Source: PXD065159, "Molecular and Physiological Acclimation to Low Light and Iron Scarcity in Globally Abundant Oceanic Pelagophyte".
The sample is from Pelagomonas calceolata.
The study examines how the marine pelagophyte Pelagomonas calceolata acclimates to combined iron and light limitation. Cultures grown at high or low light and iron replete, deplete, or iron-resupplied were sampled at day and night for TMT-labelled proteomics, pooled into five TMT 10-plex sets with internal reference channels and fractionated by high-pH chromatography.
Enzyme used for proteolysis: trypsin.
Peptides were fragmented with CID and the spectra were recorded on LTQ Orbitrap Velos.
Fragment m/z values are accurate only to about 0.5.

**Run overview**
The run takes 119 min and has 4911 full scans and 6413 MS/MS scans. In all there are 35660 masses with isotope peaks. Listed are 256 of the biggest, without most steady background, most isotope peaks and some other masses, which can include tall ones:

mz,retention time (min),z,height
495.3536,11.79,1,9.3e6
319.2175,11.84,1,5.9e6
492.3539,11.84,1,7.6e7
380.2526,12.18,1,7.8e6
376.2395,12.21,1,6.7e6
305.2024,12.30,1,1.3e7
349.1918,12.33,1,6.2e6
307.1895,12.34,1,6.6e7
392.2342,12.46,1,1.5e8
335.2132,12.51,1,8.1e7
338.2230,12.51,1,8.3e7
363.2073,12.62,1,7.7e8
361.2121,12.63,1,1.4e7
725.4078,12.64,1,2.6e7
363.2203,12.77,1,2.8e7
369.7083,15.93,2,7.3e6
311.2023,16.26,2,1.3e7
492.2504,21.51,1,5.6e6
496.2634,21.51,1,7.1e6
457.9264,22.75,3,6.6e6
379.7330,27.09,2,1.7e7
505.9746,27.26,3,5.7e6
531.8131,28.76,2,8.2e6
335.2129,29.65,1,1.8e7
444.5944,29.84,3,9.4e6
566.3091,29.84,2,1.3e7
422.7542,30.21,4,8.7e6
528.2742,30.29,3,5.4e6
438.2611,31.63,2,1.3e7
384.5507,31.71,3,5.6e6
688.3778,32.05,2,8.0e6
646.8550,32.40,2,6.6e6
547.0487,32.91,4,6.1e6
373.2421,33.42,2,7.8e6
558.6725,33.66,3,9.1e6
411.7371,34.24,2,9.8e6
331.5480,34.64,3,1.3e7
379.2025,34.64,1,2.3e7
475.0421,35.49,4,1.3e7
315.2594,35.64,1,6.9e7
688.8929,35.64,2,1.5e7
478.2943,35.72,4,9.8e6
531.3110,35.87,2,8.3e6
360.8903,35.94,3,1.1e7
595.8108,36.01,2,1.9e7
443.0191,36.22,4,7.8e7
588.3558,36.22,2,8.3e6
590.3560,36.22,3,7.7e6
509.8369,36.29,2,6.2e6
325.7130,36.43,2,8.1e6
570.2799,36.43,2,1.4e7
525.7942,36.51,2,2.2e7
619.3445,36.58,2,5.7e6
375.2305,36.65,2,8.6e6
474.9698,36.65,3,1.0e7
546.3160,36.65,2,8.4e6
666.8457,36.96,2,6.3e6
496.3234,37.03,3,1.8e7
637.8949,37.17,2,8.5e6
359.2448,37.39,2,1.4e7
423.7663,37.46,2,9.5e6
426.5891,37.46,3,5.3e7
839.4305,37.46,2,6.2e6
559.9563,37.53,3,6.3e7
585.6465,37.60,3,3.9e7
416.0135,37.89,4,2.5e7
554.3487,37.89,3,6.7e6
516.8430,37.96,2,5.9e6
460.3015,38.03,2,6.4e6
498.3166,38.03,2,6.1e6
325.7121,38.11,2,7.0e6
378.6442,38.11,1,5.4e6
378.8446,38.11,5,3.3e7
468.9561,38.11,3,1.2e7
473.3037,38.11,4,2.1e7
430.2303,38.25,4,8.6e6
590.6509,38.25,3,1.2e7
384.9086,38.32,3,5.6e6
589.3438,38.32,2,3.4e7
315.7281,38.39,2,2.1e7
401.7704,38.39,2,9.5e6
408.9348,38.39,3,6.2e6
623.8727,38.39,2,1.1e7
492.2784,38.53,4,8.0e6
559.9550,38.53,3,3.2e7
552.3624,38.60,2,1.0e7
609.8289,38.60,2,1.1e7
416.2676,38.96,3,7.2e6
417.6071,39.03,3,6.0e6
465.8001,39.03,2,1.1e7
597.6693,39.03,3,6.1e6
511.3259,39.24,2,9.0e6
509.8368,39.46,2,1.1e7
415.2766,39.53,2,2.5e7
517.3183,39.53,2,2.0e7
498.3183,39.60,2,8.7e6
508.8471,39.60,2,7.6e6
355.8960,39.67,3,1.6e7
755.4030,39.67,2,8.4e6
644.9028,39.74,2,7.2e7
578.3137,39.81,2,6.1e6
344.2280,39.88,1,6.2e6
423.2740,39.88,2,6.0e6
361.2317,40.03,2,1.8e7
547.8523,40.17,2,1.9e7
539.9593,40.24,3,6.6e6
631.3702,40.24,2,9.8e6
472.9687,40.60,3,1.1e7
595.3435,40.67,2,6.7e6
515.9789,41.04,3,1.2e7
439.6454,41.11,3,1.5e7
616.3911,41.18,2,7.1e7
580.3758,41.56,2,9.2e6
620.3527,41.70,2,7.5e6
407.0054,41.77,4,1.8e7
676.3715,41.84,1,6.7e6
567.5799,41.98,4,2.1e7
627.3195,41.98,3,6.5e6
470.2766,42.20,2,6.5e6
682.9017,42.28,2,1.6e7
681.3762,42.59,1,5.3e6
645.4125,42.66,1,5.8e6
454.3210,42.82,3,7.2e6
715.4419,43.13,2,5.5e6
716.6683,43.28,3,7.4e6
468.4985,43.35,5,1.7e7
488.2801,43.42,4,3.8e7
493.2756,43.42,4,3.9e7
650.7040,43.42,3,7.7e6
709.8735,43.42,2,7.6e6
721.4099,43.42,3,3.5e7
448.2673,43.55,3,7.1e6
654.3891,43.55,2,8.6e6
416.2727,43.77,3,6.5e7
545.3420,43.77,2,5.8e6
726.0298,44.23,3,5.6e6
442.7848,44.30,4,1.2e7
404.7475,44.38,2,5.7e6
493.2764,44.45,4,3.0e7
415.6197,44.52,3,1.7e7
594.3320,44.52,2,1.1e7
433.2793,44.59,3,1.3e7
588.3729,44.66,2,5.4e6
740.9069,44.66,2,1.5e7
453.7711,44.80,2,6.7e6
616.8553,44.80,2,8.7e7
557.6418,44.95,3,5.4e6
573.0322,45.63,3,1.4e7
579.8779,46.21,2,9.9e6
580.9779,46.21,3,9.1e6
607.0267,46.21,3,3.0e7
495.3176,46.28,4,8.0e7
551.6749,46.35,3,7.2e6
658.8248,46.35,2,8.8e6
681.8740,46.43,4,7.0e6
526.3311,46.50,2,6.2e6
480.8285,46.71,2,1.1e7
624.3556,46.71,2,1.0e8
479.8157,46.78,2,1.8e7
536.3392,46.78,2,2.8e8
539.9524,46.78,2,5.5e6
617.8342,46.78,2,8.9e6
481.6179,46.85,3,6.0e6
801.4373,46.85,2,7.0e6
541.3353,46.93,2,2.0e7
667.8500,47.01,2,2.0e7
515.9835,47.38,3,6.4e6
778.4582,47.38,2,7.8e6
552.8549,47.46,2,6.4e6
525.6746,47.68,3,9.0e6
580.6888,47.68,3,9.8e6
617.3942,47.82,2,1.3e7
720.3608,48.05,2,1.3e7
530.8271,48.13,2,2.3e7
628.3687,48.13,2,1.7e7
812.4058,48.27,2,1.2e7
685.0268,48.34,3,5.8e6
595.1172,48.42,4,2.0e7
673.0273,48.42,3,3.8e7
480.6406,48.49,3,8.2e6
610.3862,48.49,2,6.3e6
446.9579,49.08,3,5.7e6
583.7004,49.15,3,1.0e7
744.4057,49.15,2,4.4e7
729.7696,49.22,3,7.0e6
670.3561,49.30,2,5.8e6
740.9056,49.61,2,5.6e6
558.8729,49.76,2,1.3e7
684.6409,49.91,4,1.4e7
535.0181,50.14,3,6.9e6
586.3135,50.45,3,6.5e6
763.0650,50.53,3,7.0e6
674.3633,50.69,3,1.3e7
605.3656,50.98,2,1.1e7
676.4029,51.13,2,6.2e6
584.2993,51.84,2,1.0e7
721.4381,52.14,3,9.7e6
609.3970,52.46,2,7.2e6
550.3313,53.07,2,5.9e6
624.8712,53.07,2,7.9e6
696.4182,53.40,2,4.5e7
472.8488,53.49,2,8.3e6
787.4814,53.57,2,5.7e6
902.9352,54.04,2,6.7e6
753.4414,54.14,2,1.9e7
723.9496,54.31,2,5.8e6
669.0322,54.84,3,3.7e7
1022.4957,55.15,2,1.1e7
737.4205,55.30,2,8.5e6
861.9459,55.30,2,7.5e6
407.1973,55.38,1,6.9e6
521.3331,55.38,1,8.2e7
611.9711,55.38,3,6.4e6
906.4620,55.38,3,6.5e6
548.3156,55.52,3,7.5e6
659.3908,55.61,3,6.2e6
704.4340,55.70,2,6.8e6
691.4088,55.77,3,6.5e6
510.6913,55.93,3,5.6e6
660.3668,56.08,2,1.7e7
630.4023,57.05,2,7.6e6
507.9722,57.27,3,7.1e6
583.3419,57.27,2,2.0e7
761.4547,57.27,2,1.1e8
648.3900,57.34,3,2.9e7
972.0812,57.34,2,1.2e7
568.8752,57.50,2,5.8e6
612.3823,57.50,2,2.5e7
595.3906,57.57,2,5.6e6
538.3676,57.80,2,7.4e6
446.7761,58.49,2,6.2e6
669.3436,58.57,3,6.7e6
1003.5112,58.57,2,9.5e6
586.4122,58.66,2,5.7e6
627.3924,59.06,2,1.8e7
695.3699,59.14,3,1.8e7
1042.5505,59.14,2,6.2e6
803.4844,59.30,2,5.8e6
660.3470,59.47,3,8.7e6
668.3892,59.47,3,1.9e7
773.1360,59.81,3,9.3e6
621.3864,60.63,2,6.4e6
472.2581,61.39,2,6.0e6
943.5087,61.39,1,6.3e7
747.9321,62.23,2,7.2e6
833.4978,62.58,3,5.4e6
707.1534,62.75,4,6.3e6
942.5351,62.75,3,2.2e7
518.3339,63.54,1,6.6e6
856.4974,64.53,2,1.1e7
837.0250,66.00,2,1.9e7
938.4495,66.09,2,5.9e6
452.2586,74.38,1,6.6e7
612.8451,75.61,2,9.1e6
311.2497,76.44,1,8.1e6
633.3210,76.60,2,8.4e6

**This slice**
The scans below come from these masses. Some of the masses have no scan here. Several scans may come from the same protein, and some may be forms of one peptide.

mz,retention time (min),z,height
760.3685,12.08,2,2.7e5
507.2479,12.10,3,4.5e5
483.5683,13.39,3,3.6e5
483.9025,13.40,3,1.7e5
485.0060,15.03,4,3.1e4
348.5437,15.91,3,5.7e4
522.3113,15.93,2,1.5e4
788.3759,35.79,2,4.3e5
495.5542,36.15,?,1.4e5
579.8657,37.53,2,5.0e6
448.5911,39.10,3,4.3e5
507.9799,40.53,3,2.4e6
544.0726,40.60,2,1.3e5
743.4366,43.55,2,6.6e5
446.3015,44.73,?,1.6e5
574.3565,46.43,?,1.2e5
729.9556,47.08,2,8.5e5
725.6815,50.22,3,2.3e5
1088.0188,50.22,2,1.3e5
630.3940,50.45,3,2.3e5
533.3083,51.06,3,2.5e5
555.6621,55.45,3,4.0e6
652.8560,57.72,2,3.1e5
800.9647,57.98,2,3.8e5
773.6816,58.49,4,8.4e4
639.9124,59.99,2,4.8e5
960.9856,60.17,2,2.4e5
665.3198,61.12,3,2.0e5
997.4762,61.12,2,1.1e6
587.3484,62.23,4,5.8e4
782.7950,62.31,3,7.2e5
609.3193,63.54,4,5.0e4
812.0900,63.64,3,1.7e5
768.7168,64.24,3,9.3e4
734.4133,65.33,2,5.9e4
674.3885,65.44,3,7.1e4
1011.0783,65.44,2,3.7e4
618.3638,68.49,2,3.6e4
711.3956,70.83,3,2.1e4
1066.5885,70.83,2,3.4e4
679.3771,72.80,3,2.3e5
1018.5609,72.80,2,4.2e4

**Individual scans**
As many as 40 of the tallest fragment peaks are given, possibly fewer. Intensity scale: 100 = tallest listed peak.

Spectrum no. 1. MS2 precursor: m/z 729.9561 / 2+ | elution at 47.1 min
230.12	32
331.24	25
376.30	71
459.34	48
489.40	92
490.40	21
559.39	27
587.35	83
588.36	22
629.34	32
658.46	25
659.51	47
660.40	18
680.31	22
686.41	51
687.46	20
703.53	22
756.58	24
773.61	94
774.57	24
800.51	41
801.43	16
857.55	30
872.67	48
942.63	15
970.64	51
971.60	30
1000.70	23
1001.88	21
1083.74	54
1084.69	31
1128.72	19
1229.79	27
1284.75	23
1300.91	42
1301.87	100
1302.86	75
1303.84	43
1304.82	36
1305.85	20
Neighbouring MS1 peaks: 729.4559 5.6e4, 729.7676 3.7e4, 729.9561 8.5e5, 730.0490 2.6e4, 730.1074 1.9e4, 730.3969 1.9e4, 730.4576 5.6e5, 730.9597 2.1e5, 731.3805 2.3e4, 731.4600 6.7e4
Labelled peaks:
773.61  y5
489.40  y2
587.35  b3
376.30  y1
1083.74  b8
686.41  b4
970.64  b7
872.67  y6
459.34  b2
659.51  y4
800.51  b5
1084.69  b8 isotope
971.60  b7 isotope
857.55  b6
559.39  a3
658.46  a4
331.24  b1
756.58  y5-NH3
774.57  y5 isotope
1000.70  y7
588.36  b3 isotope
490.40  y2 isotope
687.46  b4 isotope
1128.72  y8
660.40  y4 isotope
801.43  b5 isotope
942.63  a7
Plausible peptides:
1. (+229.16)-TQQVNGILK(+229.16), 0.99
From: Uncharacterized protein (PECAL_3P12240, A0A8J2X268)

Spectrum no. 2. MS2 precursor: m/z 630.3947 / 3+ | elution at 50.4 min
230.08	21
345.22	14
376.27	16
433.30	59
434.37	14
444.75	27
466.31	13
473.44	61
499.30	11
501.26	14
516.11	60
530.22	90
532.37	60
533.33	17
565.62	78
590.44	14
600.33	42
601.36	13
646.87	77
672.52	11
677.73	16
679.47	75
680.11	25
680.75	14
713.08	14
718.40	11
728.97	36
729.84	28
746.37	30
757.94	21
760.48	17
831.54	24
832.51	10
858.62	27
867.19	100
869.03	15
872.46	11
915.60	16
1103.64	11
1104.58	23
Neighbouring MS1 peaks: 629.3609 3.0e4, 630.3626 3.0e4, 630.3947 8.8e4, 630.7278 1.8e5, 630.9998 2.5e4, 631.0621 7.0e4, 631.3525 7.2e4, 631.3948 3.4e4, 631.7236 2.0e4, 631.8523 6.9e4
Labelled peaks:
530.22  b6 2+
565.62  b7 2+ or y9 2+
679.47  b9 2+
532.37  y3
433.30  y2
728.97  b10 2+
444.75  b4 2+
831.54  y6
757.94  b11 2+
760.48  y5
533.33  y3 isotope
376.27  y1
434.37  y2 isotope
345.22  b2 2+
501.26  y8 2+
832.51  y6 isotope
Plausible peptides:
1. (+229.16)-TK(+229.16)AEGIAEVVGK(+229.16), 0.99
From: Uncharacterized protein (PECAL_3P12240, A0A8J2X268)

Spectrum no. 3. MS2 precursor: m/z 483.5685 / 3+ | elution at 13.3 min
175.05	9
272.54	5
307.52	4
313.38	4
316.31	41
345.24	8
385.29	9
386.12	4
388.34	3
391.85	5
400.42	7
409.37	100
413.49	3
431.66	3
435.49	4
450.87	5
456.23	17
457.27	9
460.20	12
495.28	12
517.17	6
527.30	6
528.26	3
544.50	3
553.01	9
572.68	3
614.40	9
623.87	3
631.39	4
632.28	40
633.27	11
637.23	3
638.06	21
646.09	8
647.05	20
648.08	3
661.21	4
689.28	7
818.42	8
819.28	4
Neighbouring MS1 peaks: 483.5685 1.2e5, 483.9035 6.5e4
Labelled peaks:
409.37  y8 2+
316.31  y6 2+
632.28  b4
638.06  b11 2+
456.23  y4-NH3
495.28  y10 2+
460.20  b2
633.27  b4 isotope
385.29  y3-NH3
553.01  y11 2+
614.40  y6-NH3 or b4-H2O
175.05  y1
345.24  b1
818.42  b6
689.28  b5
527.30  y5-NH3
517.17  b3
819.28  b6 isotope
631.39  y6
Plausible peptides:
1. (+229.16)-DDGDGESAAARR, 0.99
From: S1 motif domain-containing protein (PCAL00307_LOCUS4594, A0A7S3ZNT6)

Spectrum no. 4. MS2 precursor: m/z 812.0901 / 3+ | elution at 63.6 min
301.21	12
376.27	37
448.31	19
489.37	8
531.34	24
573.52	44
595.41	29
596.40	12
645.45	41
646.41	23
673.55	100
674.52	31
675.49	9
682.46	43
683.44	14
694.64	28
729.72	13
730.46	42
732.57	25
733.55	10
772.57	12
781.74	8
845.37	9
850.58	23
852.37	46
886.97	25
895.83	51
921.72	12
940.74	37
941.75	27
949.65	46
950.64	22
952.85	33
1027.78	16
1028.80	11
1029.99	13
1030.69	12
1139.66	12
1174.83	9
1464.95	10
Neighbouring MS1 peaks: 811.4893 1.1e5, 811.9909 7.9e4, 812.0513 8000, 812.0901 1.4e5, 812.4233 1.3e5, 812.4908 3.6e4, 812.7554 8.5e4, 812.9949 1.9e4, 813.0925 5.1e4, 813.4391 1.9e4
Labelled peaks:
895.83  b14 2+
852.37  b13 2+
573.52  b8 2+
645.45  y4
376.27  y1
952.85  y15 2+
694.64  b10 2+
732.57  y5
531.34  b3
1029.99  b17 2+
301.21  a1
733.55  y5 isotope
Plausible peptides:
1. (+229.16)-VSDDRVEDLEAMLSPGDK(+229.16), 0.99
From: S1 motif domain-containing protein (PCAL00307_LOCUS4594, A0A7S3ZNT6)

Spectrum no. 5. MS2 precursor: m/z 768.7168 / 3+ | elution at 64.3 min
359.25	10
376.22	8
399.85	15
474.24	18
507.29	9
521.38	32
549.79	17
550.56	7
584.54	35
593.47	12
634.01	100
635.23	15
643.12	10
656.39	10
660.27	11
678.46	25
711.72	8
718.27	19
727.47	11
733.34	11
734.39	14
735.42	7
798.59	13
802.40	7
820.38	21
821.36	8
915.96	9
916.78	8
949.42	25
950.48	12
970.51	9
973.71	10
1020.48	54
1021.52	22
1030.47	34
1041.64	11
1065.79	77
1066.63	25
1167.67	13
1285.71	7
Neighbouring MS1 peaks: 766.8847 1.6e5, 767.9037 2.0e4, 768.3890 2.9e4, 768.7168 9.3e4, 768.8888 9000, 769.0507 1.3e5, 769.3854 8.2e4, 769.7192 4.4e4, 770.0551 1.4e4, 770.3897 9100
Labelled peaks:
634.01  b12-H2O 2+
1065.79  b20 2+
1020.48  y9
584.54  b11-H2O 2+
1030.47  b19 2+
521.38  b9 2+
678.46  b13 2+
949.42  y8
1021.52  y9 isotope
820.38  y7
474.24  y4
549.79  b10 2+
399.85  b6 2+
798.59  b6
1167.67  b11-H2O
950.48  y8 isotope
593.47  b11 2+
660.27  y6
727.47  b5
1041.64  b9
656.39  b4
973.71  b18 2+
359.25  y3
643.12  b12 2+
970.51  b8
915.96  b17 2+
821.36  y7 isotope
802.40  y7-H2O
Plausible peptides:
1. (+229.16)-ALLEAAGDAGSVAEC(+57.02)DADLAR, 0.99
From: Ubiquitin carboxyl-terminal hydrolase (PECAL_5P01850, A0A8J2SRA1)

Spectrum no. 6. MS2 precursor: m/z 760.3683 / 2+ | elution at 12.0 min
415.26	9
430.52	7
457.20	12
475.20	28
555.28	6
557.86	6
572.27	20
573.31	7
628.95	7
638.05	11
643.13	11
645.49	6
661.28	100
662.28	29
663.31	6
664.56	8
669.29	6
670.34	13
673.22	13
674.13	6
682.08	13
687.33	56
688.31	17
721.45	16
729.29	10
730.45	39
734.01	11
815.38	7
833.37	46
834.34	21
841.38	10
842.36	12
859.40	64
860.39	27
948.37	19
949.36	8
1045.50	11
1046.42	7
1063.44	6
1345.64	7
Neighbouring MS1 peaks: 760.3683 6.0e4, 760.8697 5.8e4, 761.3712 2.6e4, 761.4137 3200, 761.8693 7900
Labelled peaks:
661.28  y7
859.40  b6
687.33  b4
833.37  y9
662.28  y7 isotope
475.20  y5
860.39  b6 isotope
834.34  y9 isotope
572.27  b3
948.37  y10
688.31  b4 isotope
673.22  b12 2+
670.34  b4-NH3
457.20  b2 or y5-H2O
842.36  b6-NH3
1045.50  b8
638.05  b11 2+
841.38  b6-H2O
949.36  y10 isotope
1345.64  b12
815.38  y9-H2O
573.31  b3 isotope
555.28  b3-NH3
1063.44  y11
669.29  b4-H2O
Plausible peptides:
1. (+229.16)-ARDDGDGESAAAR, 0.99
From: S1 motif domain-containing protein (PCAL00307_LOCUS4594, A0A7S3ZNT6)

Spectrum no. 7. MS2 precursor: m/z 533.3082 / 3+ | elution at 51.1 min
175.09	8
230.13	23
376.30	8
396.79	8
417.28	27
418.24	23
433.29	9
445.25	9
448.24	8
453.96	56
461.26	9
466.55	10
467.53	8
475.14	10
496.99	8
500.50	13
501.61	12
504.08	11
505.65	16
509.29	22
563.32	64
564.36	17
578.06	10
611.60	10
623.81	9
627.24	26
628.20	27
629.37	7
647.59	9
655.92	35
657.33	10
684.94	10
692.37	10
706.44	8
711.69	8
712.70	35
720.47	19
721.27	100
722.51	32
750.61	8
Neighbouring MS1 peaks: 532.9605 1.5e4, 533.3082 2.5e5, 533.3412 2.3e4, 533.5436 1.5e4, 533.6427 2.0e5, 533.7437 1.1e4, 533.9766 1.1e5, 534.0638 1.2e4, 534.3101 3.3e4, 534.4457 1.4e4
Labelled peaks:
563.32  b3
453.96  y5 2+
712.70  b8 2+
655.92  b7 2+
564.36  b3 isotope
611.60  y8 2+
692.37  b4
175.09  y1
448.24  b2
396.79  y4 2+
Plausible peptides:
1. (+229.16)-FADENFK(+229.16)LR, 0.99
From: Peptidyl-prolyl cis-trans isomerase (PECAL_1P19350, A0A8J2SBR1)

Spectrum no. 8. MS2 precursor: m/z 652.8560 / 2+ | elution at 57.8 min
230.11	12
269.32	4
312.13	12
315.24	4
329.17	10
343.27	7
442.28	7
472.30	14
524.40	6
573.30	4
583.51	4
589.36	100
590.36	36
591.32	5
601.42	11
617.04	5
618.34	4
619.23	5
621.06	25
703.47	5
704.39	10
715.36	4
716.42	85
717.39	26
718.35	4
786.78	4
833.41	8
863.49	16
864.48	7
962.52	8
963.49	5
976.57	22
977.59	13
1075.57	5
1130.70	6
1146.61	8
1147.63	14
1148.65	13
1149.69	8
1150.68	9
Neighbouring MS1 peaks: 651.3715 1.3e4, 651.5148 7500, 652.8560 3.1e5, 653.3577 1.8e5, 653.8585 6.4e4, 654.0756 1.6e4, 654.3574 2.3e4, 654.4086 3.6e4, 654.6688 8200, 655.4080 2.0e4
Labelled peaks:
589.36  y5
716.42  b4
590.36  y5 isotope
717.39  b4 isotope
976.57  b6
863.49  b5
472.30  b2
977.59  b6 isotope
312.13  y3-NH3
601.42  b3
704.39  y6
329.17  y3
833.41  y7
962.52  y8
343.27  b1
864.48  b5 isotope
442.28  y4
1130.70  b8
963.49  y8 isotope
315.24  a1
573.30  a3
Plausible peptides:
1. (+229.16)-LEEDFLPGR, 0.99
From: Dynein regulatory complex subunit 7 (PECAL_2P31200, A0A8J2SE21)

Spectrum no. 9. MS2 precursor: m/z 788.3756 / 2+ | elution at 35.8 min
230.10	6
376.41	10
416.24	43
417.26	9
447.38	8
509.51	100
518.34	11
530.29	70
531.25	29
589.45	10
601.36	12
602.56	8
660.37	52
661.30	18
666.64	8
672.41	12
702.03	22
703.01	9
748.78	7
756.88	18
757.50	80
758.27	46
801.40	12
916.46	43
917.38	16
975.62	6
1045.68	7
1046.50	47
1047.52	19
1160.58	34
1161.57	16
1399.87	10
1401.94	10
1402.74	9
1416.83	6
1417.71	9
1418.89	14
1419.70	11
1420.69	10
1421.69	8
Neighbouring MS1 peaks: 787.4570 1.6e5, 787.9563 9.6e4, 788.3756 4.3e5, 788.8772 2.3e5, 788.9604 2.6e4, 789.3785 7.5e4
Labelled peaks:
530.29  b4
660.37  y5
1046.50  y9
416.24  y3
916.46  b8
1160.58  b10
1047.52  y9 isotope
661.30  y5 isotope
917.38  b8 isotope
1161.57  y10
672.41  b6
601.36  b5
801.40  b7
417.26  y3 isotope
1045.68  b9
975.62  y8
Plausible peptides:
1. (+229.16)-GGADAAEDEDLQR, 0.99
From: Dynein regulatory complex subunit 7 (PECAL_2P31200, A0A8J2SE21)

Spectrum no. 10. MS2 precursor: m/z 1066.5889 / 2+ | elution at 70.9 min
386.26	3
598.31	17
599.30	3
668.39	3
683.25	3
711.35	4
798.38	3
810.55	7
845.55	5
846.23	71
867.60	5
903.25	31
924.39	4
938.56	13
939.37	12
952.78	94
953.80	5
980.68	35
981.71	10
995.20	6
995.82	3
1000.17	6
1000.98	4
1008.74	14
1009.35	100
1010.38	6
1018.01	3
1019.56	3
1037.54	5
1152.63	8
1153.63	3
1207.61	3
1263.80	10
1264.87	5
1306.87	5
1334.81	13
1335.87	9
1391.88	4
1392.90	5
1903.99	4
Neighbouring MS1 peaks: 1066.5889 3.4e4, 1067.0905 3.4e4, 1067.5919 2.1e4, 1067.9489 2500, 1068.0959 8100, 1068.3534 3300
Labelled peaks:
1009.35  b18 2+
952.78  b17 2+
846.23  b14 2+
980.68  b7
903.25  b16 2+
598.31  b3
1334.81  b10
1263.80  b9
981.71  b7 isotope
1335.87  b10 isotope
1152.63  y12
810.55  b5
867.60  b6
1264.87  b9 isotope
1037.54  y11-H2O
1306.87  a10
711.35  b4
1391.88  b11
1903.99  b17
599.30  b3 isotope
386.26  b1
1153.63  y12 isotope
798.38  y9
Plausible peptides:
1. (+229.16)-RPDLVGLPWAGPSDGGVLP, 0.99
From: Uncharacterized protein (PECAL_1P28360, A0A8J2SHA7)

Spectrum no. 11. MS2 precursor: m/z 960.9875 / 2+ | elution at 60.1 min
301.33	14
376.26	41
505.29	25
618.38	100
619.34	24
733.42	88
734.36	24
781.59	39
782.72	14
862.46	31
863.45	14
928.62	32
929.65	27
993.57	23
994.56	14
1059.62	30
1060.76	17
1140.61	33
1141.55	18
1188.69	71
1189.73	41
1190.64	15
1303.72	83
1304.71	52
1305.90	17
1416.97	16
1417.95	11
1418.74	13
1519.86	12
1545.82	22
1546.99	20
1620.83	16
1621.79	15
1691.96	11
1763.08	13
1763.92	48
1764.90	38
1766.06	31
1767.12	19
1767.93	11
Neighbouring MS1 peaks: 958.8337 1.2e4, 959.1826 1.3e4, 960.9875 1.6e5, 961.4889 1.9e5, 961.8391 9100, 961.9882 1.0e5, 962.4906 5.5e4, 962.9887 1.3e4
Labelled peaks:
618.38  b4 or y3
733.42  b5
1303.72  y8
1188.69  y7
1304.71  y8 isotope
1189.73  y7 isotope
376.26  y1
781.59  y4
1140.61  b8
928.62  y5
862.46  b6
1059.62  y6
505.29  y2
734.36  b5 isotope
993.57  b7
1545.82  b11
1546.99  b11 isotope
1141.55  b8 isotope
1060.76  y6 isotope
1620.83  y11
1621.79  y11 isotope
863.45  b6 isotope
301.33  b1
994.56  b7 isotope
782.72  y4 isotope
1418.74  y9
1519.86  y10
Plausible peptides:
1. (+229.16)-ATTDDEMFYLEK(+229.16), 0.99
From: Lipoyl-binding domain-containing protein (PECAL_1P10870, A0A8J2SBT2)

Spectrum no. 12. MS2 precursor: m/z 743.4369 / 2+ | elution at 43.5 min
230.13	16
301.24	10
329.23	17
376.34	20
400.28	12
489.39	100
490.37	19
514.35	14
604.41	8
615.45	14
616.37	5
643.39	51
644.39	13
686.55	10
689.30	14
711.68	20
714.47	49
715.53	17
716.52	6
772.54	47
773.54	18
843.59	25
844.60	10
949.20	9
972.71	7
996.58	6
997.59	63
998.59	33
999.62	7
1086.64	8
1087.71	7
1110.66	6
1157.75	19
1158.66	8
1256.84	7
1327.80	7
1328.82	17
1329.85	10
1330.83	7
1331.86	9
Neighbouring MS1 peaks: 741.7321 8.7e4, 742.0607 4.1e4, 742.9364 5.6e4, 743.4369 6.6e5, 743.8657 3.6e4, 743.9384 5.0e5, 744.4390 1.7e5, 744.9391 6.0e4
Labelled peaks:
489.39  y2
997.59  b8
643.39  b4
714.47  b5
772.54  y5
998.59  b8 isotope
843.59  y6
376.34  y1
490.37  y2 isotope
1157.75  y9
773.54  y5 isotope
715.53  b5 isotope
329.23  b1
514.35  b3
615.45  a4
644.39  b4 isotope
400.28  b2
301.24  a1
844.60  y6 isotope
1158.66  y9 isotope
604.41  y3
1086.64  y8
972.71  y7
1087.71  y8 isotope
1110.66  b9
Plausible peptides:
1. (+229.16)-VANEAPADIK(+229.16), 0.99
From: Uncharacterized protein (PECAL_3P12240, A0A8J2X268)

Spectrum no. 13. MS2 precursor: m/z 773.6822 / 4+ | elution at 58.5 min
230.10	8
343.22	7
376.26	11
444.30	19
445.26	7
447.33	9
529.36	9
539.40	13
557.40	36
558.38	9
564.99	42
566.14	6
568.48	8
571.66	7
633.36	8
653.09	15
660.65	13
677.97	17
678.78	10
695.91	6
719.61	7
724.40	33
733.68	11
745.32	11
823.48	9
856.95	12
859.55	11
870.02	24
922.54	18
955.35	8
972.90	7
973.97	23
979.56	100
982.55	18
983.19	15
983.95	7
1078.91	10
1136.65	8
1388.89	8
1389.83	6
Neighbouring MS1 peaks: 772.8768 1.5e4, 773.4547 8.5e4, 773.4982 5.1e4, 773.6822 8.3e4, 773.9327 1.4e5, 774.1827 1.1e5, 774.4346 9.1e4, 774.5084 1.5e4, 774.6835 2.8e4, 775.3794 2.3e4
Labelled peaks:
979.56  a7
564.99  y8 2+
982.55  b13 2+
677.97  y10 2+
653.09  y13 3+
856.95  y11 2+
376.26  y1
859.55  y6
745.32  b15 3+ or y5-NH3
1078.91  y15 2+
823.48  b5
447.33  y2
633.36  y4
1136.65  b8
571.66  y11 3+
719.61  y15 3+
695.91  y14 3+
Plausible peptides:
1. (+229.16)-TNNTYLAELMK(+229.16)PELRPEGEAK(+229.16), 0.99
From: Uncharacterized protein (PECAL_3P12240, A0A8J2X268)

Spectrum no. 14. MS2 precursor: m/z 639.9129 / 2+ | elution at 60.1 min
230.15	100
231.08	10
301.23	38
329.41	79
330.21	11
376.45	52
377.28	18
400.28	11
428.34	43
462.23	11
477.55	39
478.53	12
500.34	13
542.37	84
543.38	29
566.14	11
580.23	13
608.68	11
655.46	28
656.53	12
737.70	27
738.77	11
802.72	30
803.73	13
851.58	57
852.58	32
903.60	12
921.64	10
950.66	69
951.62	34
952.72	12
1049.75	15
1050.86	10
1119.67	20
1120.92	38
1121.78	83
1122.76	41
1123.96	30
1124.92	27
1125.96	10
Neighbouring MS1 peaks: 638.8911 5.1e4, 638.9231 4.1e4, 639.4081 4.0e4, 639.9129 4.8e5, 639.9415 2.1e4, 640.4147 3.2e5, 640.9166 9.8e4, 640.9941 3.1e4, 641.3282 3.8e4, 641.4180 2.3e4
Labelled peaks:
542.37  b3
329.41  b1
950.66  y6
851.58  y5
376.45  y1
428.34  b2
477.55  y2
301.23  a1
951.62  y6 isotope
852.58  y5 isotope
802.72  b5
543.38  b3 isotope
655.46  b4
737.70  y4
377.28  y1 isotope
803.73  b5 isotope
656.53  b4 isotope
903.60  b6
478.53  y2 isotope
400.28  a2
738.77  y4 isotope
Plausible peptides:
1. (+229.16)-VVNIFTK(+229.16), 0.99
From: Serine/threonine protein phosphatase 2A regulatory subunit (PECAL_3P18970, A0A8J2SJG1)

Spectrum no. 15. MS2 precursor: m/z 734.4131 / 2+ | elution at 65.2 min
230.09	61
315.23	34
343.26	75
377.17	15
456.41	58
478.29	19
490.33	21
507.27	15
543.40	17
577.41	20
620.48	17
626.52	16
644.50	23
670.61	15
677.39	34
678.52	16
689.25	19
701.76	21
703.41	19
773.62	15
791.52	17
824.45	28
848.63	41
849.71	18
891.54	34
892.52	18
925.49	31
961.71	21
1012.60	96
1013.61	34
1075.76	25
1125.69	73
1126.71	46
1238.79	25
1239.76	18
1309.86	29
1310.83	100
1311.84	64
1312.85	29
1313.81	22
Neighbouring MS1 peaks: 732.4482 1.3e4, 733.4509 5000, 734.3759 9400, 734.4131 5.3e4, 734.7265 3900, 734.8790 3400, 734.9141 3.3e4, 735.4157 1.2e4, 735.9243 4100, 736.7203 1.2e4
Labelled peaks:
1012.60  y10
343.26  b1
1125.69  y11
456.41  b2
1126.71  y11 isotope
848.63  b6
315.23  a1
1013.61  y10 isotope
677.39  y7
925.49  y9
824.45  y8
1075.76  b9
644.50  b4
961.71  b7
490.33  y5-NH3
849.71  b6 isotope
791.52  b5
620.48  y6
543.40  b3
626.52  b4-H2O
678.52  y7 isotope
507.27  y5
773.62  b5-H2O
Plausible peptides:
1. (+229.16)-LISTFGLGGMSR, 0.99
From: Mitochondrial carrier protein (PCAL00307_LOCUS8750, A0A6U1HJ29)

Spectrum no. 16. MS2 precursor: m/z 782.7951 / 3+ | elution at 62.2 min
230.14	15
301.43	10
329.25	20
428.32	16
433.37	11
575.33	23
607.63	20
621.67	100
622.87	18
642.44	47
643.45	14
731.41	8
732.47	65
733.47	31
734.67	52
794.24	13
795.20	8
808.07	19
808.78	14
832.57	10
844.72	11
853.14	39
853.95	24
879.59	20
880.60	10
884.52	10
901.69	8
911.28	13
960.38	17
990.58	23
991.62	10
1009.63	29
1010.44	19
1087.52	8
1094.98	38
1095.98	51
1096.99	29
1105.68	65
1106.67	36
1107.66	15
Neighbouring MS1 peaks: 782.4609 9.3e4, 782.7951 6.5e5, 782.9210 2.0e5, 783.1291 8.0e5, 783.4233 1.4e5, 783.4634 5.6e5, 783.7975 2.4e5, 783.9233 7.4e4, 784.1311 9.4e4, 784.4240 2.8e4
Labelled peaks:
621.67  b7 2+
732.47  y5
1105.68  y8
734.67  b9 2+
642.44  b4
853.14  y11 2+
1106.67  y8 isotope
733.47  y5 isotope
1009.63  y14 2+
990.58  y7-H2O
329.25  b1
879.59  y6
607.63  y12 3+
808.07  b10 2+
960.38  y13 2+
428.32  b2
643.45  b4 isotope
433.37  y2
884.52  b6
991.62  y7-H2O isotope
880.60  y6 isotope
901.69  y12-H2O 2+
Plausible peptides:
1. (+229.16)-VVVDELK(+229.16)PEFPAMGK(+229.16), 0.99
From: Guanine nucleotide-binding protein subunit beta-like protein (PECAL_4P25320, A0A8J2X520)

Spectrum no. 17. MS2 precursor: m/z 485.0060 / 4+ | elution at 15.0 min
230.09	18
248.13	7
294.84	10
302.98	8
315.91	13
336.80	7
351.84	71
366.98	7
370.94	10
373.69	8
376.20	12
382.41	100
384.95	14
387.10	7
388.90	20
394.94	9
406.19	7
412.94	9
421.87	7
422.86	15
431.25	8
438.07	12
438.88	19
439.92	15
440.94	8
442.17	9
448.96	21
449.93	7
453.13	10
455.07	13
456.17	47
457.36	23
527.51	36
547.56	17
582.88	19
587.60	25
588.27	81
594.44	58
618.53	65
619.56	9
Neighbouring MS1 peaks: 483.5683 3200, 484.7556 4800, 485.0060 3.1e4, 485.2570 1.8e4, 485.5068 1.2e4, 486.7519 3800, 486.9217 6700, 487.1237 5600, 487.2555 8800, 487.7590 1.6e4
Labelled peaks:
382.41  y4 2+
588.27  b9 2+
351.84  b4 2+
618.53  y9 2+
582.88  y8 2+
547.56  y7 2+
422.86  b6 2+
376.20  y1
Plausible peptides:
1. (+229.16)-SRNDAASQDAC(+57.02)RK(+229.16), 0.99
From: GB1/RHD3-type G domain-containing protein (PECAL_6P18470, A0A8J2SZ05)

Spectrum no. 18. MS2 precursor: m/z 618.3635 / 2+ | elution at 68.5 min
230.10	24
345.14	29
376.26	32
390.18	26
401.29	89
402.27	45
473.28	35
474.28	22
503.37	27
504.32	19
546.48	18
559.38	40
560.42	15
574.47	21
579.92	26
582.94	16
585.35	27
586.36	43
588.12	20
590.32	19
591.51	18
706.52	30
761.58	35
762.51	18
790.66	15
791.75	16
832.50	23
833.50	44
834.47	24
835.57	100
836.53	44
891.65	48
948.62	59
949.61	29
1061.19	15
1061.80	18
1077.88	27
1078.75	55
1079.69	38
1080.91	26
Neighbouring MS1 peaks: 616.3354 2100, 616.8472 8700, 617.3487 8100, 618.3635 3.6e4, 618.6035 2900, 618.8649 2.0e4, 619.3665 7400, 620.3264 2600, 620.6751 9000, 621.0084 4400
Labelled peaks:
835.57  b5
401.29  y3
948.62  b6
891.65  y7
836.53  b5 isotope
559.38  b3
706.52  b4
949.61  b6 isotope
345.14  b1
1061.80  b7
560.42  b3 isotope
790.66  y6
Plausible peptides:
1. (+229.16)-DTLFELIR, 0.99
From: Serine/threonine protein phosphatase 2A regulatory subunit (PECAL_3P18970, A0A8J2SJG1)

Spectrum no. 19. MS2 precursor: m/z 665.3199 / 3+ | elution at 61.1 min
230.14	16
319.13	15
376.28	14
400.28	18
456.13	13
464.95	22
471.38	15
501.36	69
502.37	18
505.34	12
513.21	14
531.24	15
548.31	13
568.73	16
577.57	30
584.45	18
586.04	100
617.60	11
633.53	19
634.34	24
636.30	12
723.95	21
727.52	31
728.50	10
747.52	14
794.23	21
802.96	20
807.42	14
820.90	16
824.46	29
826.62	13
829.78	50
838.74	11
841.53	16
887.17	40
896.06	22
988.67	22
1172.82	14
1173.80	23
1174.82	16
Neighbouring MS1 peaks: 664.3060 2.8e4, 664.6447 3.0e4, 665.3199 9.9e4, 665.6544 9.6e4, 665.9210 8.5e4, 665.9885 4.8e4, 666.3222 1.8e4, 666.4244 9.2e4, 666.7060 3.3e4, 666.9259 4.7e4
Labelled peaks:
586.04  b9 2+
501.36  b3
829.78  b14-H2O 2+
727.52  b5
824.46  y7 or b6-NH3
464.95  b7 2+
723.95  b11 2+
802.96  b13 2+
400.28  b2
502.37  b3 isotope
841.53  b6
319.13  y2
531.24  y5-NH3
807.42  y7-NH3
548.31  y5
838.74  b14 2+
728.50  b5 isotope
Plausible peptides:
1. (+229.16)-GITPENSNQFEGTANW, 0.90
From: Dimethylmenaquinone methyltransferase (PECAL_5P11700, A0A8J2SZ01)

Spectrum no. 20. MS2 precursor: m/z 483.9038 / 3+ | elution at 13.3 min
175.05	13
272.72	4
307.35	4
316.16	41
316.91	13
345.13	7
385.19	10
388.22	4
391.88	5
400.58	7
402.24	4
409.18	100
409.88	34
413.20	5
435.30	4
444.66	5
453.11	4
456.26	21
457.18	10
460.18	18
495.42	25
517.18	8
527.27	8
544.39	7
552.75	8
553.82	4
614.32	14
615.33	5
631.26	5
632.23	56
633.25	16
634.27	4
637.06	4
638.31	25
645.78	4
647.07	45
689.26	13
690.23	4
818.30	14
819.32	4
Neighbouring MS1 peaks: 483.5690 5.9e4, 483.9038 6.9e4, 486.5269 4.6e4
Labelled peaks:
409.18  y8 2+
632.23  b4
316.16  y6 2+
409.88  b6 2+
495.42  y10 2+
456.26  y4-NH3
460.18  b2
633.25  b4 isotope
818.30  b6
614.32  y6-NH3 or b4-H2O
175.05  y1
689.26  b5
385.19  y3-NH3
552.75  y11 2+
527.27  y5-NH3
517.18  b3
345.13  b1
631.26  y6
819.32  b6 isotope
272.72  y5 2+
690.23  b5 isotope
402.24  y3
453.11  b7 2+
Plausible peptides:
1. (+229.16)-DDGDGESAAARR as its M+1 isotope, 0.99
From: S1 motif domain-containing protein (PCAL00307_LOCUS4594, A0A7S3ZNT6)

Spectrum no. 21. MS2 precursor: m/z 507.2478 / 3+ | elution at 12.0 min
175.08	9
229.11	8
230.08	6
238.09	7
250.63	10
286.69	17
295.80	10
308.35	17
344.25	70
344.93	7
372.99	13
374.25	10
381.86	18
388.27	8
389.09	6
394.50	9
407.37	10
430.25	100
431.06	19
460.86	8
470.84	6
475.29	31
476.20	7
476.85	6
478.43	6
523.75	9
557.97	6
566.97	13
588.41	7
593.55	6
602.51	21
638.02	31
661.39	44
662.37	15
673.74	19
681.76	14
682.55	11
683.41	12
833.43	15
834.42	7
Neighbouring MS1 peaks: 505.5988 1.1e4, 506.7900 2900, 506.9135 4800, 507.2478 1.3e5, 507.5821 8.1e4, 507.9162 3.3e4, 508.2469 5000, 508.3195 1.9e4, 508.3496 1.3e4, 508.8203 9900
Same neutral mass as scan 6, in a different charge state and at about the same time. The peaks in common include scan 6's b11 2+, y5, y7 and y9.
Labelled peaks:
430.25  b6 2+
344.25  b4 2+
661.39  y7
475.29  y5
638.02  b11 2+
602.51  b10 2+
673.74  b12 2+
286.69  b3 2+
662.37  y7 isotope
833.43  y9
372.99  b5 2+
566.97  b9 2+
407.37  y12 3+
175.08  y1
229.11  b2 2+ or y2-NH3
388.27  y4
834.42  y9 isotope
238.09  y5 2+
476.20  y5 isotope
593.55  b10-H2O 2+
557.97  b9-H2O 2+
Plausible peptides:
1. (+229.16)-ARDDGDGESAAAR, 0.99
From: S1 motif domain-containing protein (PCAL00307_LOCUS4594, A0A7S3ZNT6)

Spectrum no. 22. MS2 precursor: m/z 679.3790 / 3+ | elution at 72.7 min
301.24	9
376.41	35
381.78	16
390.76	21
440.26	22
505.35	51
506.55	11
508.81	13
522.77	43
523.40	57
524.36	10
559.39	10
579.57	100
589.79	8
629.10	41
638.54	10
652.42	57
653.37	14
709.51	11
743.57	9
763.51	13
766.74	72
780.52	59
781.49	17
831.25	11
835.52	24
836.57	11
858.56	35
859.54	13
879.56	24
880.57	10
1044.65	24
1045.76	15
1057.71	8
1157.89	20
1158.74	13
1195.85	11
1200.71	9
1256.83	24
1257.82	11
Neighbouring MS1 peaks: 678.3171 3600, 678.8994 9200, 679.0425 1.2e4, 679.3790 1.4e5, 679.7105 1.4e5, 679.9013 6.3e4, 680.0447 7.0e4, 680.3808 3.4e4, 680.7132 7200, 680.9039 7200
Labelled peaks:
579.57  b8 2+
766.74  b11 2+
780.52  y4
652.42  y3
505.35  y2
522.77  b7 2+
629.10  b9 2+
376.41  y1
858.56  b6
879.56  y5
1044.65  b7
1256.83  b9
440.26  y5 2+
390.76  y4 2+
781.49  y4 isotope
1045.76  b7 isotope
653.37  y3 isotope
859.54  b6 isotope
763.51  y4-NH3
831.25  b12 2+
1257.82  b9 isotope
880.57  y5 isotope
638.54  y8-H2O 2+
559.39  b3
743.57  b5
589.79  y7 2+
Plausible peptides:
1. (+229.16)-TLDIADWLVQM(+15.99)EK(+229.16), 0.99
From: Uncharacterized protein (PCAL00307_LOCUS11441, A0A7S3ZW62)

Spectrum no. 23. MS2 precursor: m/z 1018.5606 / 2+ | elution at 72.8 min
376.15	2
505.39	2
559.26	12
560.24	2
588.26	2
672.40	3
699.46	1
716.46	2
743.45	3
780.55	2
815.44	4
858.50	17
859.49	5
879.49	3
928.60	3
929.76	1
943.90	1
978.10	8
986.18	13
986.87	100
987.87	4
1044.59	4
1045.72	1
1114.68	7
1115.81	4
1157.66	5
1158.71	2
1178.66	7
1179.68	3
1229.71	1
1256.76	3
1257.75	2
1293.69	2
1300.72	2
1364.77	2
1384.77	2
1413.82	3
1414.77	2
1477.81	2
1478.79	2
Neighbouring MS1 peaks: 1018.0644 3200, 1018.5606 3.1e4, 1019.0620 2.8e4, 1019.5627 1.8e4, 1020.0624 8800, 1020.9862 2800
Same neutral mass as scan 22, at another charge and at about the same time. The peaks in common include scan 22's b3, b5, b6, b7, b9, y1, y2 and y5.
Labelled peaks:
858.50  b6
559.26  b3
1178.66  y7
859.49  b6 isotope
1157.66  b8
1044.59  b7
1256.76  b9
672.40  b4
1179.68  y7 isotope
879.49  y5
743.45  b5
376.15  y1
1477.81  y10
1364.77  y9
1384.77  b10
560.24  b3 isotope
1158.71  b8 isotope
505.39  y2
1257.75  b9 isotope
1478.79  y10 isotope
1045.72  b7 isotope
Plausible peptides:
1. (+229.16)-TLDIADWLVQM(+15.99)EK(+229.16), 0.99
From: Uncharacterized protein (PCAL00307_LOCUS11441, A0A7S3ZW62)

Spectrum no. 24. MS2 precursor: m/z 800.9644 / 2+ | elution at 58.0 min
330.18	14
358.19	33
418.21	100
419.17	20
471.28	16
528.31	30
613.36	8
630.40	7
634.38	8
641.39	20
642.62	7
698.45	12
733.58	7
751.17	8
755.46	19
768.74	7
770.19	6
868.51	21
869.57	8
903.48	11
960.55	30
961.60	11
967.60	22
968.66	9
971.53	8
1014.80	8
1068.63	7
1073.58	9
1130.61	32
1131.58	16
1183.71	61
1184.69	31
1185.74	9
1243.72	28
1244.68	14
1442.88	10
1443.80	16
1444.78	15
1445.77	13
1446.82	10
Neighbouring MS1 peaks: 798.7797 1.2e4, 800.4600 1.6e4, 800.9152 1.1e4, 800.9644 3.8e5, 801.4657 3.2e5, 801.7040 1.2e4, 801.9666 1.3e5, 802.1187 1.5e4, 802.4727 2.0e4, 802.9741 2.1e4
Labelled peaks:
418.21  y4
1183.71  b10
358.19  b1
1130.61  y12
1184.69  b10 isotope
528.31  b3
960.55  y10
1243.72  y13
967.60  b8
868.51  b7
641.39  b4
419.17  y4 isotope
755.46  b6
1131.58  y12 isotope
471.28  b2
330.18  a1
1244.68  y13 isotope
698.45  b5
903.48  y9
961.60  y10 isotope
968.66  b8 isotope
1073.58  y11
613.36  a4
869.57  b7 isotope
634.38  y6
1068.63  b9
Plausible peptides:
1. (+229.16)-QLGLGGLVTDGSVR, 0.99
From: Dimethylmenaquinone methyltransferase (PECAL_5P11700, A0A8J2SZ01)

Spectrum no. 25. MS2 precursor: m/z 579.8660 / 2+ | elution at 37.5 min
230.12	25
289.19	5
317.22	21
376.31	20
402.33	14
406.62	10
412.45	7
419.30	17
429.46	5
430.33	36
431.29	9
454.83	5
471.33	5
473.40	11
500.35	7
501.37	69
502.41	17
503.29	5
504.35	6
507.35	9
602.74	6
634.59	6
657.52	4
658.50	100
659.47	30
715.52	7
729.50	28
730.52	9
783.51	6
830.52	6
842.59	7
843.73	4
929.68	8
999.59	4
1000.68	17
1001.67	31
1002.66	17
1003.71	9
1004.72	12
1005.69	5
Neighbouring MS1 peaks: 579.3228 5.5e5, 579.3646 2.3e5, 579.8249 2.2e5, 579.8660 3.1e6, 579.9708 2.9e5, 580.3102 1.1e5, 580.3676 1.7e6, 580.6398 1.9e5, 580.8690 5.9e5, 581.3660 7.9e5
Labelled peaks:
658.50  y4
501.37  b3
430.33  b2
659.47  y4 isotope
729.50  y5
317.22  b1
376.31  y1
502.41  b3 isotope
402.33  a2
473.40  a3
730.52  y5 isotope
431.29  b2 isotope
412.45  b2-H2O
842.59  y6
504.35  y2
783.51  b6
289.19  a1
843.73  y6 isotope
Plausible peptides:
1. (+229.16)-SLAPGQK(+229.16), 0.80
From: Dimethylmenaquinone methyltransferase (PECAL_5P11700, A0A8J2SZ01), if the peptide is right

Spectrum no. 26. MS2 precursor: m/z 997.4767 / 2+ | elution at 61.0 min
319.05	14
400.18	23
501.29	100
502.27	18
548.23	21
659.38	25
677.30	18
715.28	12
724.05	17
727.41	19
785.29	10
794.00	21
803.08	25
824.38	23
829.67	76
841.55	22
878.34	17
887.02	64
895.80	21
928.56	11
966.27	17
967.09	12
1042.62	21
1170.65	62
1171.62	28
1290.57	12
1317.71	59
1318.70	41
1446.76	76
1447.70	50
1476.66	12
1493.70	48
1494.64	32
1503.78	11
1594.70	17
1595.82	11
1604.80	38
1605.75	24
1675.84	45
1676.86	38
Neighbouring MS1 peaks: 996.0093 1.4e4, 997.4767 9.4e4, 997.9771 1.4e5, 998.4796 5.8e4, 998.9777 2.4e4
The same neutral mass as scan 19, in a different charge state and at about the same time. Shared peaks include that scan's b2, b3, b5, b6, y2 and y5.
Labelled peaks:
501.29  b3
1446.76  b11
1170.65  b9
1317.71  b10
1447.70  b11 isotope
1493.70  y13
1675.84  b14
1318.70  b10 isotope
1604.80  b13
1676.86  b14 isotope
1494.64  y13 isotope
1171.62  b9 isotope
659.38  y6-H2O
1605.75  b13 isotope
824.38  y7
400.18  b2
841.55  b6
548.23  y5
1042.62  b8
727.41  b5
677.30  y6
502.27  b3 isotope
1594.70  y14
319.05  y2
1476.66  y13-NH3
928.56  b7
1503.78  b12
1595.82  y14 isotope
Plausible peptides:
1. (+229.16)-GITPENSNQFEGTANW, 0.99
From: Dimethylmenaquinone methyltransferase (PECAL_5P11700, A0A8J2SZ01)

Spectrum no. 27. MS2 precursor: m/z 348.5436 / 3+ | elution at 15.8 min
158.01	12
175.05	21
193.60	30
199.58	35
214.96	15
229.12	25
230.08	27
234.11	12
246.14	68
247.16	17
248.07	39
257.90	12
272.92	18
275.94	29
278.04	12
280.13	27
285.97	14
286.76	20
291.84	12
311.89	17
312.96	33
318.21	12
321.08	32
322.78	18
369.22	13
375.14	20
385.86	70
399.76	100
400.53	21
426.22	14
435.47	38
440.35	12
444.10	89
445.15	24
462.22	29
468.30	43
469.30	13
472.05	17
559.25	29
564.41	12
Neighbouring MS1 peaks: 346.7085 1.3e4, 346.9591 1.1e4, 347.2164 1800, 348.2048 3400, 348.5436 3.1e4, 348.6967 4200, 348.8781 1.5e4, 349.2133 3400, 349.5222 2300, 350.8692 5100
Labelled peaks:
399.76  b5 2+
246.14  y2
468.30  b2-NH3
435.47  b6 2+
193.60  b1 2+
462.22  y4
559.25  y5
280.13  y5 2+
229.12  y2-NH3
175.05  y1
375.14  y3
469.30  b2-NH3 isotope
158.01  y1-NH3
291.84  b3 2+
Plausible peptides:
1. (+229.16)-RVPSEAR, 0.95
From: Dynein regulatory complex subunit 7 (PECAL_2P31200, A0A8J2SE21)

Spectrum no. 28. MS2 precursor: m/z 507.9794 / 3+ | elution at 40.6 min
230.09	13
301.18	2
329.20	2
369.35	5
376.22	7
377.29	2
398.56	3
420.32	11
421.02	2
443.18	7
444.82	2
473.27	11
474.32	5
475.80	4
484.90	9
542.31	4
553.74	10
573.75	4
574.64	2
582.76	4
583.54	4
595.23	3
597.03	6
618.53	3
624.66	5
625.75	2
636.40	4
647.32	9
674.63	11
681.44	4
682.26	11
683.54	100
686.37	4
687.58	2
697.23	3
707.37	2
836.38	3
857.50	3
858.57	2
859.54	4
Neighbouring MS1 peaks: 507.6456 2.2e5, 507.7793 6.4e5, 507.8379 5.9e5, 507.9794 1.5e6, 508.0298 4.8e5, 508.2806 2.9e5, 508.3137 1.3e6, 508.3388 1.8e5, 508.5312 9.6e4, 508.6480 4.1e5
Labelled peaks: no ion series assigned
Plausible peptides: not identified

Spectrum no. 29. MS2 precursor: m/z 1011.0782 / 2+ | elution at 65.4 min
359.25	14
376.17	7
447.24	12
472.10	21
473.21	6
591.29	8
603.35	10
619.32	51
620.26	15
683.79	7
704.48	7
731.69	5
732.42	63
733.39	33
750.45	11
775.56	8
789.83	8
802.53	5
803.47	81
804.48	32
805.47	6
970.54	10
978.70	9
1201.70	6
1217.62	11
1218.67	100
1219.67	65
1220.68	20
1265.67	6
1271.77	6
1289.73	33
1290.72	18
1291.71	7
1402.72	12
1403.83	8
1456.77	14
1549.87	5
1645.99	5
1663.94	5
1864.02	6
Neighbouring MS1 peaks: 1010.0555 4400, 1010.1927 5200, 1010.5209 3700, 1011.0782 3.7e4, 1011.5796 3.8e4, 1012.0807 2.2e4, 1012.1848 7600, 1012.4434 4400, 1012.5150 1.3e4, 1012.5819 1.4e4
Labelled peaks:
1218.67  y9
803.47  b5
1219.67  y9 isotope
732.42  b4
619.32  b3
733.39  b4 isotope
1289.73  y10
804.48  b5 isotope
472.10  b2
1290.72  y10 isotope
620.26  b3 isotope
359.25  b1 or y1-NH3
1402.72  y11
447.24  y2
750.45  y5
603.35  y4
1403.83  y11 isotope
591.29  a3
704.48  a4
376.17  y1
473.21  b2 isotope
1201.70  y9-NH3
1549.87  y12
Plausible peptides:
1. (+229.16)-ELFLAPQNEFGVAK(+229.16), 0.99
From: Dynein regulatory complex subunit 7 (PECAL_2P31200, A0A8J2SE21)

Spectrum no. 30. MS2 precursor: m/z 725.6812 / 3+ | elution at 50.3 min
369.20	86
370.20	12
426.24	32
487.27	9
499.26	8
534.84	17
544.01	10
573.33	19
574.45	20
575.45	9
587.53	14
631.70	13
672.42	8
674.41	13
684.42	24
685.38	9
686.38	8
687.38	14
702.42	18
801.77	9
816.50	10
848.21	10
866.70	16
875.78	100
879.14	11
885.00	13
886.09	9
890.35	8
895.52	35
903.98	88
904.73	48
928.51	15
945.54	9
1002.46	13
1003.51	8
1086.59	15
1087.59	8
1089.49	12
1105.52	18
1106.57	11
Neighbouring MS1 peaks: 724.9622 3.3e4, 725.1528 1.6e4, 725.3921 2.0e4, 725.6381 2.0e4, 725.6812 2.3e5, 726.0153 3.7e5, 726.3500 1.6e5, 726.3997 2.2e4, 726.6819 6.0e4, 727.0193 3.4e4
Labelled peaks:
875.78  b14 2+
903.98  b15 2+
369.20  y3
426.24  y4
684.42  b4-H2O
574.45  b3
573.33  y5
702.42  b4
1086.59  b8
928.51  b6
587.53  b9 2+
687.38  y6
674.41  a4
1002.46  y9
1089.49  y10
370.20  y3 isotope
816.50  y7
575.45  b3 isotope
801.77  b13 2+ or y15 2+
945.54  y8
487.27  b2
1087.59  b8 isotope
1003.51  y9 isotope
Plausible peptides:
1. (+229.16)-AWSQPESASGEENFGPPR, 0.99
From: Uncharacterized protein (PECAL_3P12240, A0A8J2X268)

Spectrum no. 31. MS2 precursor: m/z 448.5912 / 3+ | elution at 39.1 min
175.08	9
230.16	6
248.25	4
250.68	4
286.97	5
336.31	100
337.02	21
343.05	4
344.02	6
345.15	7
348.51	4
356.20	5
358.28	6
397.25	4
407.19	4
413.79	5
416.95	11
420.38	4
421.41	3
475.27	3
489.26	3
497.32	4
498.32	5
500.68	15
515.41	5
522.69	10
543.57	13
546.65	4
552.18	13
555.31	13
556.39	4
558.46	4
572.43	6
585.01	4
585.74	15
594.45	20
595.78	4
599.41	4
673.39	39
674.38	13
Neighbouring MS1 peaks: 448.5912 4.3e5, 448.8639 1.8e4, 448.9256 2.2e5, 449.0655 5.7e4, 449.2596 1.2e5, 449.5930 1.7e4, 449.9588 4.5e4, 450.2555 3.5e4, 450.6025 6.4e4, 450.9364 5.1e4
Labelled peaks:
336.31  y6 2+
673.39  b5
585.74  b10 2+
500.68  y10 2+
674.38  b5 isotope
175.08  y1
345.15  b1
572.43  y5
515.41  y4
558.46  b4
Plausible peptides:
1. (+229.16)-DVGGDVGALRR, 0.99
From: Microbial-type PARG catalytic domain-containing protein (PECAL_5P15120, A0A8J2X1Y3)

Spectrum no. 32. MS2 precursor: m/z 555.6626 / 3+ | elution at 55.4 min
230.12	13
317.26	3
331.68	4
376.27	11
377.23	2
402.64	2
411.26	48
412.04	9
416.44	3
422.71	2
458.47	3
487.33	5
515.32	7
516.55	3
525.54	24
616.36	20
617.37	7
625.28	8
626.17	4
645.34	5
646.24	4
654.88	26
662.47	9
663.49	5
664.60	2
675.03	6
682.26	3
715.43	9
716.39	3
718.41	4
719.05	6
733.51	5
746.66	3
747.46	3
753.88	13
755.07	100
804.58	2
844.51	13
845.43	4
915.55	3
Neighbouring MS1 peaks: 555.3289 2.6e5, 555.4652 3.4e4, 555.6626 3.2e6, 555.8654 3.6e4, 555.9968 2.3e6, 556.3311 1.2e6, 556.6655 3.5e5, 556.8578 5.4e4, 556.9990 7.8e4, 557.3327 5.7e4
Labelled peaks:
411.26  y5 2+
525.54  y7 2+
616.36  b4
844.51  b6
376.27  y1
662.47  y3-NH3
715.43  b5
625.28  y9 2+
515.32  y2-NH3
617.37  b4 isotope
675.03  y10 2+
733.51  y4-NH3
487.33  b3
645.34  b10 2+
845.43  b6 isotope
458.47  b7 2+
915.55  b7
317.26  b1
716.39  b5 isotope
377.23  y1 isotope
422.71  b6 2+
Plausible peptides:
1. (+229.16)-SVAEVEAAFRK(+229.16), 0.99
From: Uncharacterized protein (PECAL_3P26160, A0A8J2WXN3)

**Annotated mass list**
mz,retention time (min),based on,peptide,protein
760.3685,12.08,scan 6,(+229.16)-ARDDGDGESAAAR,S1 motif domain-containing protein (A0A7S3ZNT6)
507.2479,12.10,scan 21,(+229.16)-ARDDGDGESAAAR,S1 motif domain-containing protein (A0A7S3ZNT6)
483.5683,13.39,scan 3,(+229.16)-DDGDGESAAARR,S1 motif domain-containing protein (A0A7S3ZNT6)
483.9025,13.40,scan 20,(+229.16)-DDGDGESAAARR as its M+1 isotope,S1 motif domain-containing protein (A0A7S3ZNT6)
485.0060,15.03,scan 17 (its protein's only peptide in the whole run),(+229.16)-SRNDAASQDAC(+57.02)RK(+229.16),GB1/RHD3-type G domain-containing protein (A0A8J2SZ05) (rests on one peptide)
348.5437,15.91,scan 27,(+229.16)-RVPSEAR,Dynein regulatory complex subunit 7 (A0A8J2SE21)
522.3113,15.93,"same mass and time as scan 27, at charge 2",(+229.16)-RVPSEAR,Dynein regulatory complex subunit 7 (A0A8J2SE21)
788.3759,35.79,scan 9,(+229.16)-GGADAAEDEDLQR,Dynein regulatory complex subunit 7 (A0A8J2SE21)
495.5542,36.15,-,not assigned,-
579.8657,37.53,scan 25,(+229.16)-SLAPGQK(+229.16) (uncertain),"Dimethylmenaquinone methyltransferase (A0A8J2SZ01), if the peptide is right"
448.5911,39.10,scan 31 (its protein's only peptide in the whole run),(+229.16)-DVGGDVGALRR,Microbial-type PARG catalytic domain-containing protein (A0A8J2X1Y3) (rests on one peptide)
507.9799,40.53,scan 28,not assigned,-
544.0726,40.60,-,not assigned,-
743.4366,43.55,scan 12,(+229.16)-VANEAPADIK(+229.16),Uncharacterized protein (A0A8J2X268)
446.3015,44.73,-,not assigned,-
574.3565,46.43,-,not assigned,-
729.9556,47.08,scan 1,(+229.16)-TQQVNGILK(+229.16),Uncharacterized protein (A0A8J2X268)
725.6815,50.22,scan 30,(+229.16)-AWSQPESASGEENFGPPR,Uncharacterized protein (A0A8J2X268)
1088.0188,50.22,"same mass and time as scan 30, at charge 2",(+229.16)-AWSQPESASGEENFGPPR,Uncharacterized protein (A0A8J2X268)
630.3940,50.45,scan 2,(+229.16)-TK(+229.16)AEGIAEVVGK(+229.16),Uncharacterized protein (A0A8J2X268)
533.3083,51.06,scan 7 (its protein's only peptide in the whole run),(+229.16)-FADENFK(+229.16)LR,Peptidyl-prolyl cis-trans isomerase (A0A8J2SBR1) (rests on one peptide)
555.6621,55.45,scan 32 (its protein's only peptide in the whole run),(+229.16)-SVAEVEAAFRK(+229.16),Uncharacterized protein (A0A8J2WXN3) (rests on one peptide)
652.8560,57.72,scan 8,(+229.16)-LEEDFLPGR,Dynein regulatory complex subunit 7 (A0A8J2SE21)
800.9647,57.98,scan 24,(+229.16)-QLGLGGLVTDGSVR,Dimethylmenaquinone methyltransferase (A0A8J2SZ01)
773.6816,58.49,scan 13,(+229.16)-TNNTYLAELMK(+229.16)PELRPEGEAK(+229.16),Uncharacterized protein (A0A8J2X268)
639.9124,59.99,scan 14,(+229.16)-VVNIFTK(+229.16),Serine/threonine protein phosphatase 2A regulatory subunit (A0A8J2SJG1)
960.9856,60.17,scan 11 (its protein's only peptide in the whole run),(+229.16)-ATTDDEMFYLEK(+229.16),Lipoyl-binding domain-containing protein (A0A8J2SBT2) (rests on one peptide)
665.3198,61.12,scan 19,(+229.16)-GITPENSNQFEGTANW,Dimethylmenaquinone methyltransferase (A0A8J2SZ01)
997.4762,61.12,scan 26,(+229.16)-GITPENSNQFEGTANW,Dimethylmenaquinone methyltransferase (A0A8J2SZ01)
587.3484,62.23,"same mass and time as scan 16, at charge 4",(+229.16)-VVVDELK(+229.16)PEFPAMGK(+229.16),Guanine nucleotide-binding protein subunit beta-like protein (A0A8J2X520)
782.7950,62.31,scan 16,(+229.16)-VVVDELK(+229.16)PEFPAMGK(+229.16),Guanine nucleotide-binding protein subunit beta-like protein (A0A8J2X520)
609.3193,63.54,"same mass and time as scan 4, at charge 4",(+229.16)-VSDDRVEDLEAMLSPGDK(+229.16),S1 motif domain-containing protein (A0A7S3ZNT6)
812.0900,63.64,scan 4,(+229.16)-VSDDRVEDLEAMLSPGDK(+229.16),S1 motif domain-containing protein (A0A7S3ZNT6)
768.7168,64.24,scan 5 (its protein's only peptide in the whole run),(+229.16)-ALLEAAGDAGSVAEC(+57.02)DADLAR,Ubiquitin carboxyl-terminal hydrolase (A0A8J2SRA1) (rests on one peptide)
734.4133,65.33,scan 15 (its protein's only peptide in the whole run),(+229.16)-LISTFGLGGMSR,Mitochondrial carrier protein (A0A6U1HJ29) (rests on one peptide)
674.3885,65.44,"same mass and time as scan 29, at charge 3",(+229.16)-ELFLAPQNEFGVAK(+229.16),Dynein regulatory complex subunit 7 (A0A8J2SE21)
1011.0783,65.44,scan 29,(+229.16)-ELFLAPQNEFGVAK(+229.16),Dynein regulatory complex subunit 7 (A0A8J2SE21)
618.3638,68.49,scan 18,(+229.16)-DTLFELIR,Serine/threonine protein phosphatase 2A regulatory subunit (A0A8J2SJG1)
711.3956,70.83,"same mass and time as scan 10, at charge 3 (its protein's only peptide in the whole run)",(+229.16)-RPDLVGLPWAGPSDGGVLP,Uncharacterized protein (A0A8J2SHA7) (rests on one peptide)
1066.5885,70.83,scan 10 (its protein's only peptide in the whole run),(+229.16)-RPDLVGLPWAGPSDGGVLP,Uncharacterized protein (A0A8J2SHA7) (rests on one peptide)
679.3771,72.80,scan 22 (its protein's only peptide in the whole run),(+229.16)-TLDIADWLVQM(+15.99)EK(+229.16),Uncharacterized protein (A0A7S3ZW62) (rests on one peptide)
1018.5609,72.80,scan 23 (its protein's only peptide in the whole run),(+229.16)-TLDIADWLVQM(+15.99)EK(+229.16),Uncharacterized protein (A0A7S3ZW62) (rests on one peptide)

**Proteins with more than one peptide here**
- Scans 1, 2, 12, 13 and 30: 5 peptides of Uncharacterized protein (PECAL_3P12240, A0A8J2X268). These scans cover residues 241-258, 2071-2079, 2700-2711, 3670-3679 and 3786-3806 of its 4191 residues.
- Scans 3, 4, 6, 20 and 21: 3 peptides of S1 motif domain-containing protein (PCAL00307_LOCUS4594, A0A7S3ZNT6). These scans cover residues 220-237 and 270-283 of its 343 residues.
- Scans 8, 9, 27 and 29: 4 peptides of Dynein regulatory complex subunit 7 (PECAL_2P31200, A0A8J2SE21). These scans cover residues 58-71, 449-464 and 598-610 of its 796 residues.
- Scans 14 and 18: 2 peptides of Serine/threonine protein phosphatase 2A regulatory subunit (PECAL_3P18970, A0A8J2SJG1). These scans cover residues 2-8 and 335-342 of its 455 residues.
- Scans 19, 24 and 26: 2 peptides of Dimethylmenaquinone methyltransferase (PECAL_5P11700, A0A8J2SZ01). These scans cover residues 136-149 and 265-280 of its 280 residues. Scan 25 may belong here too.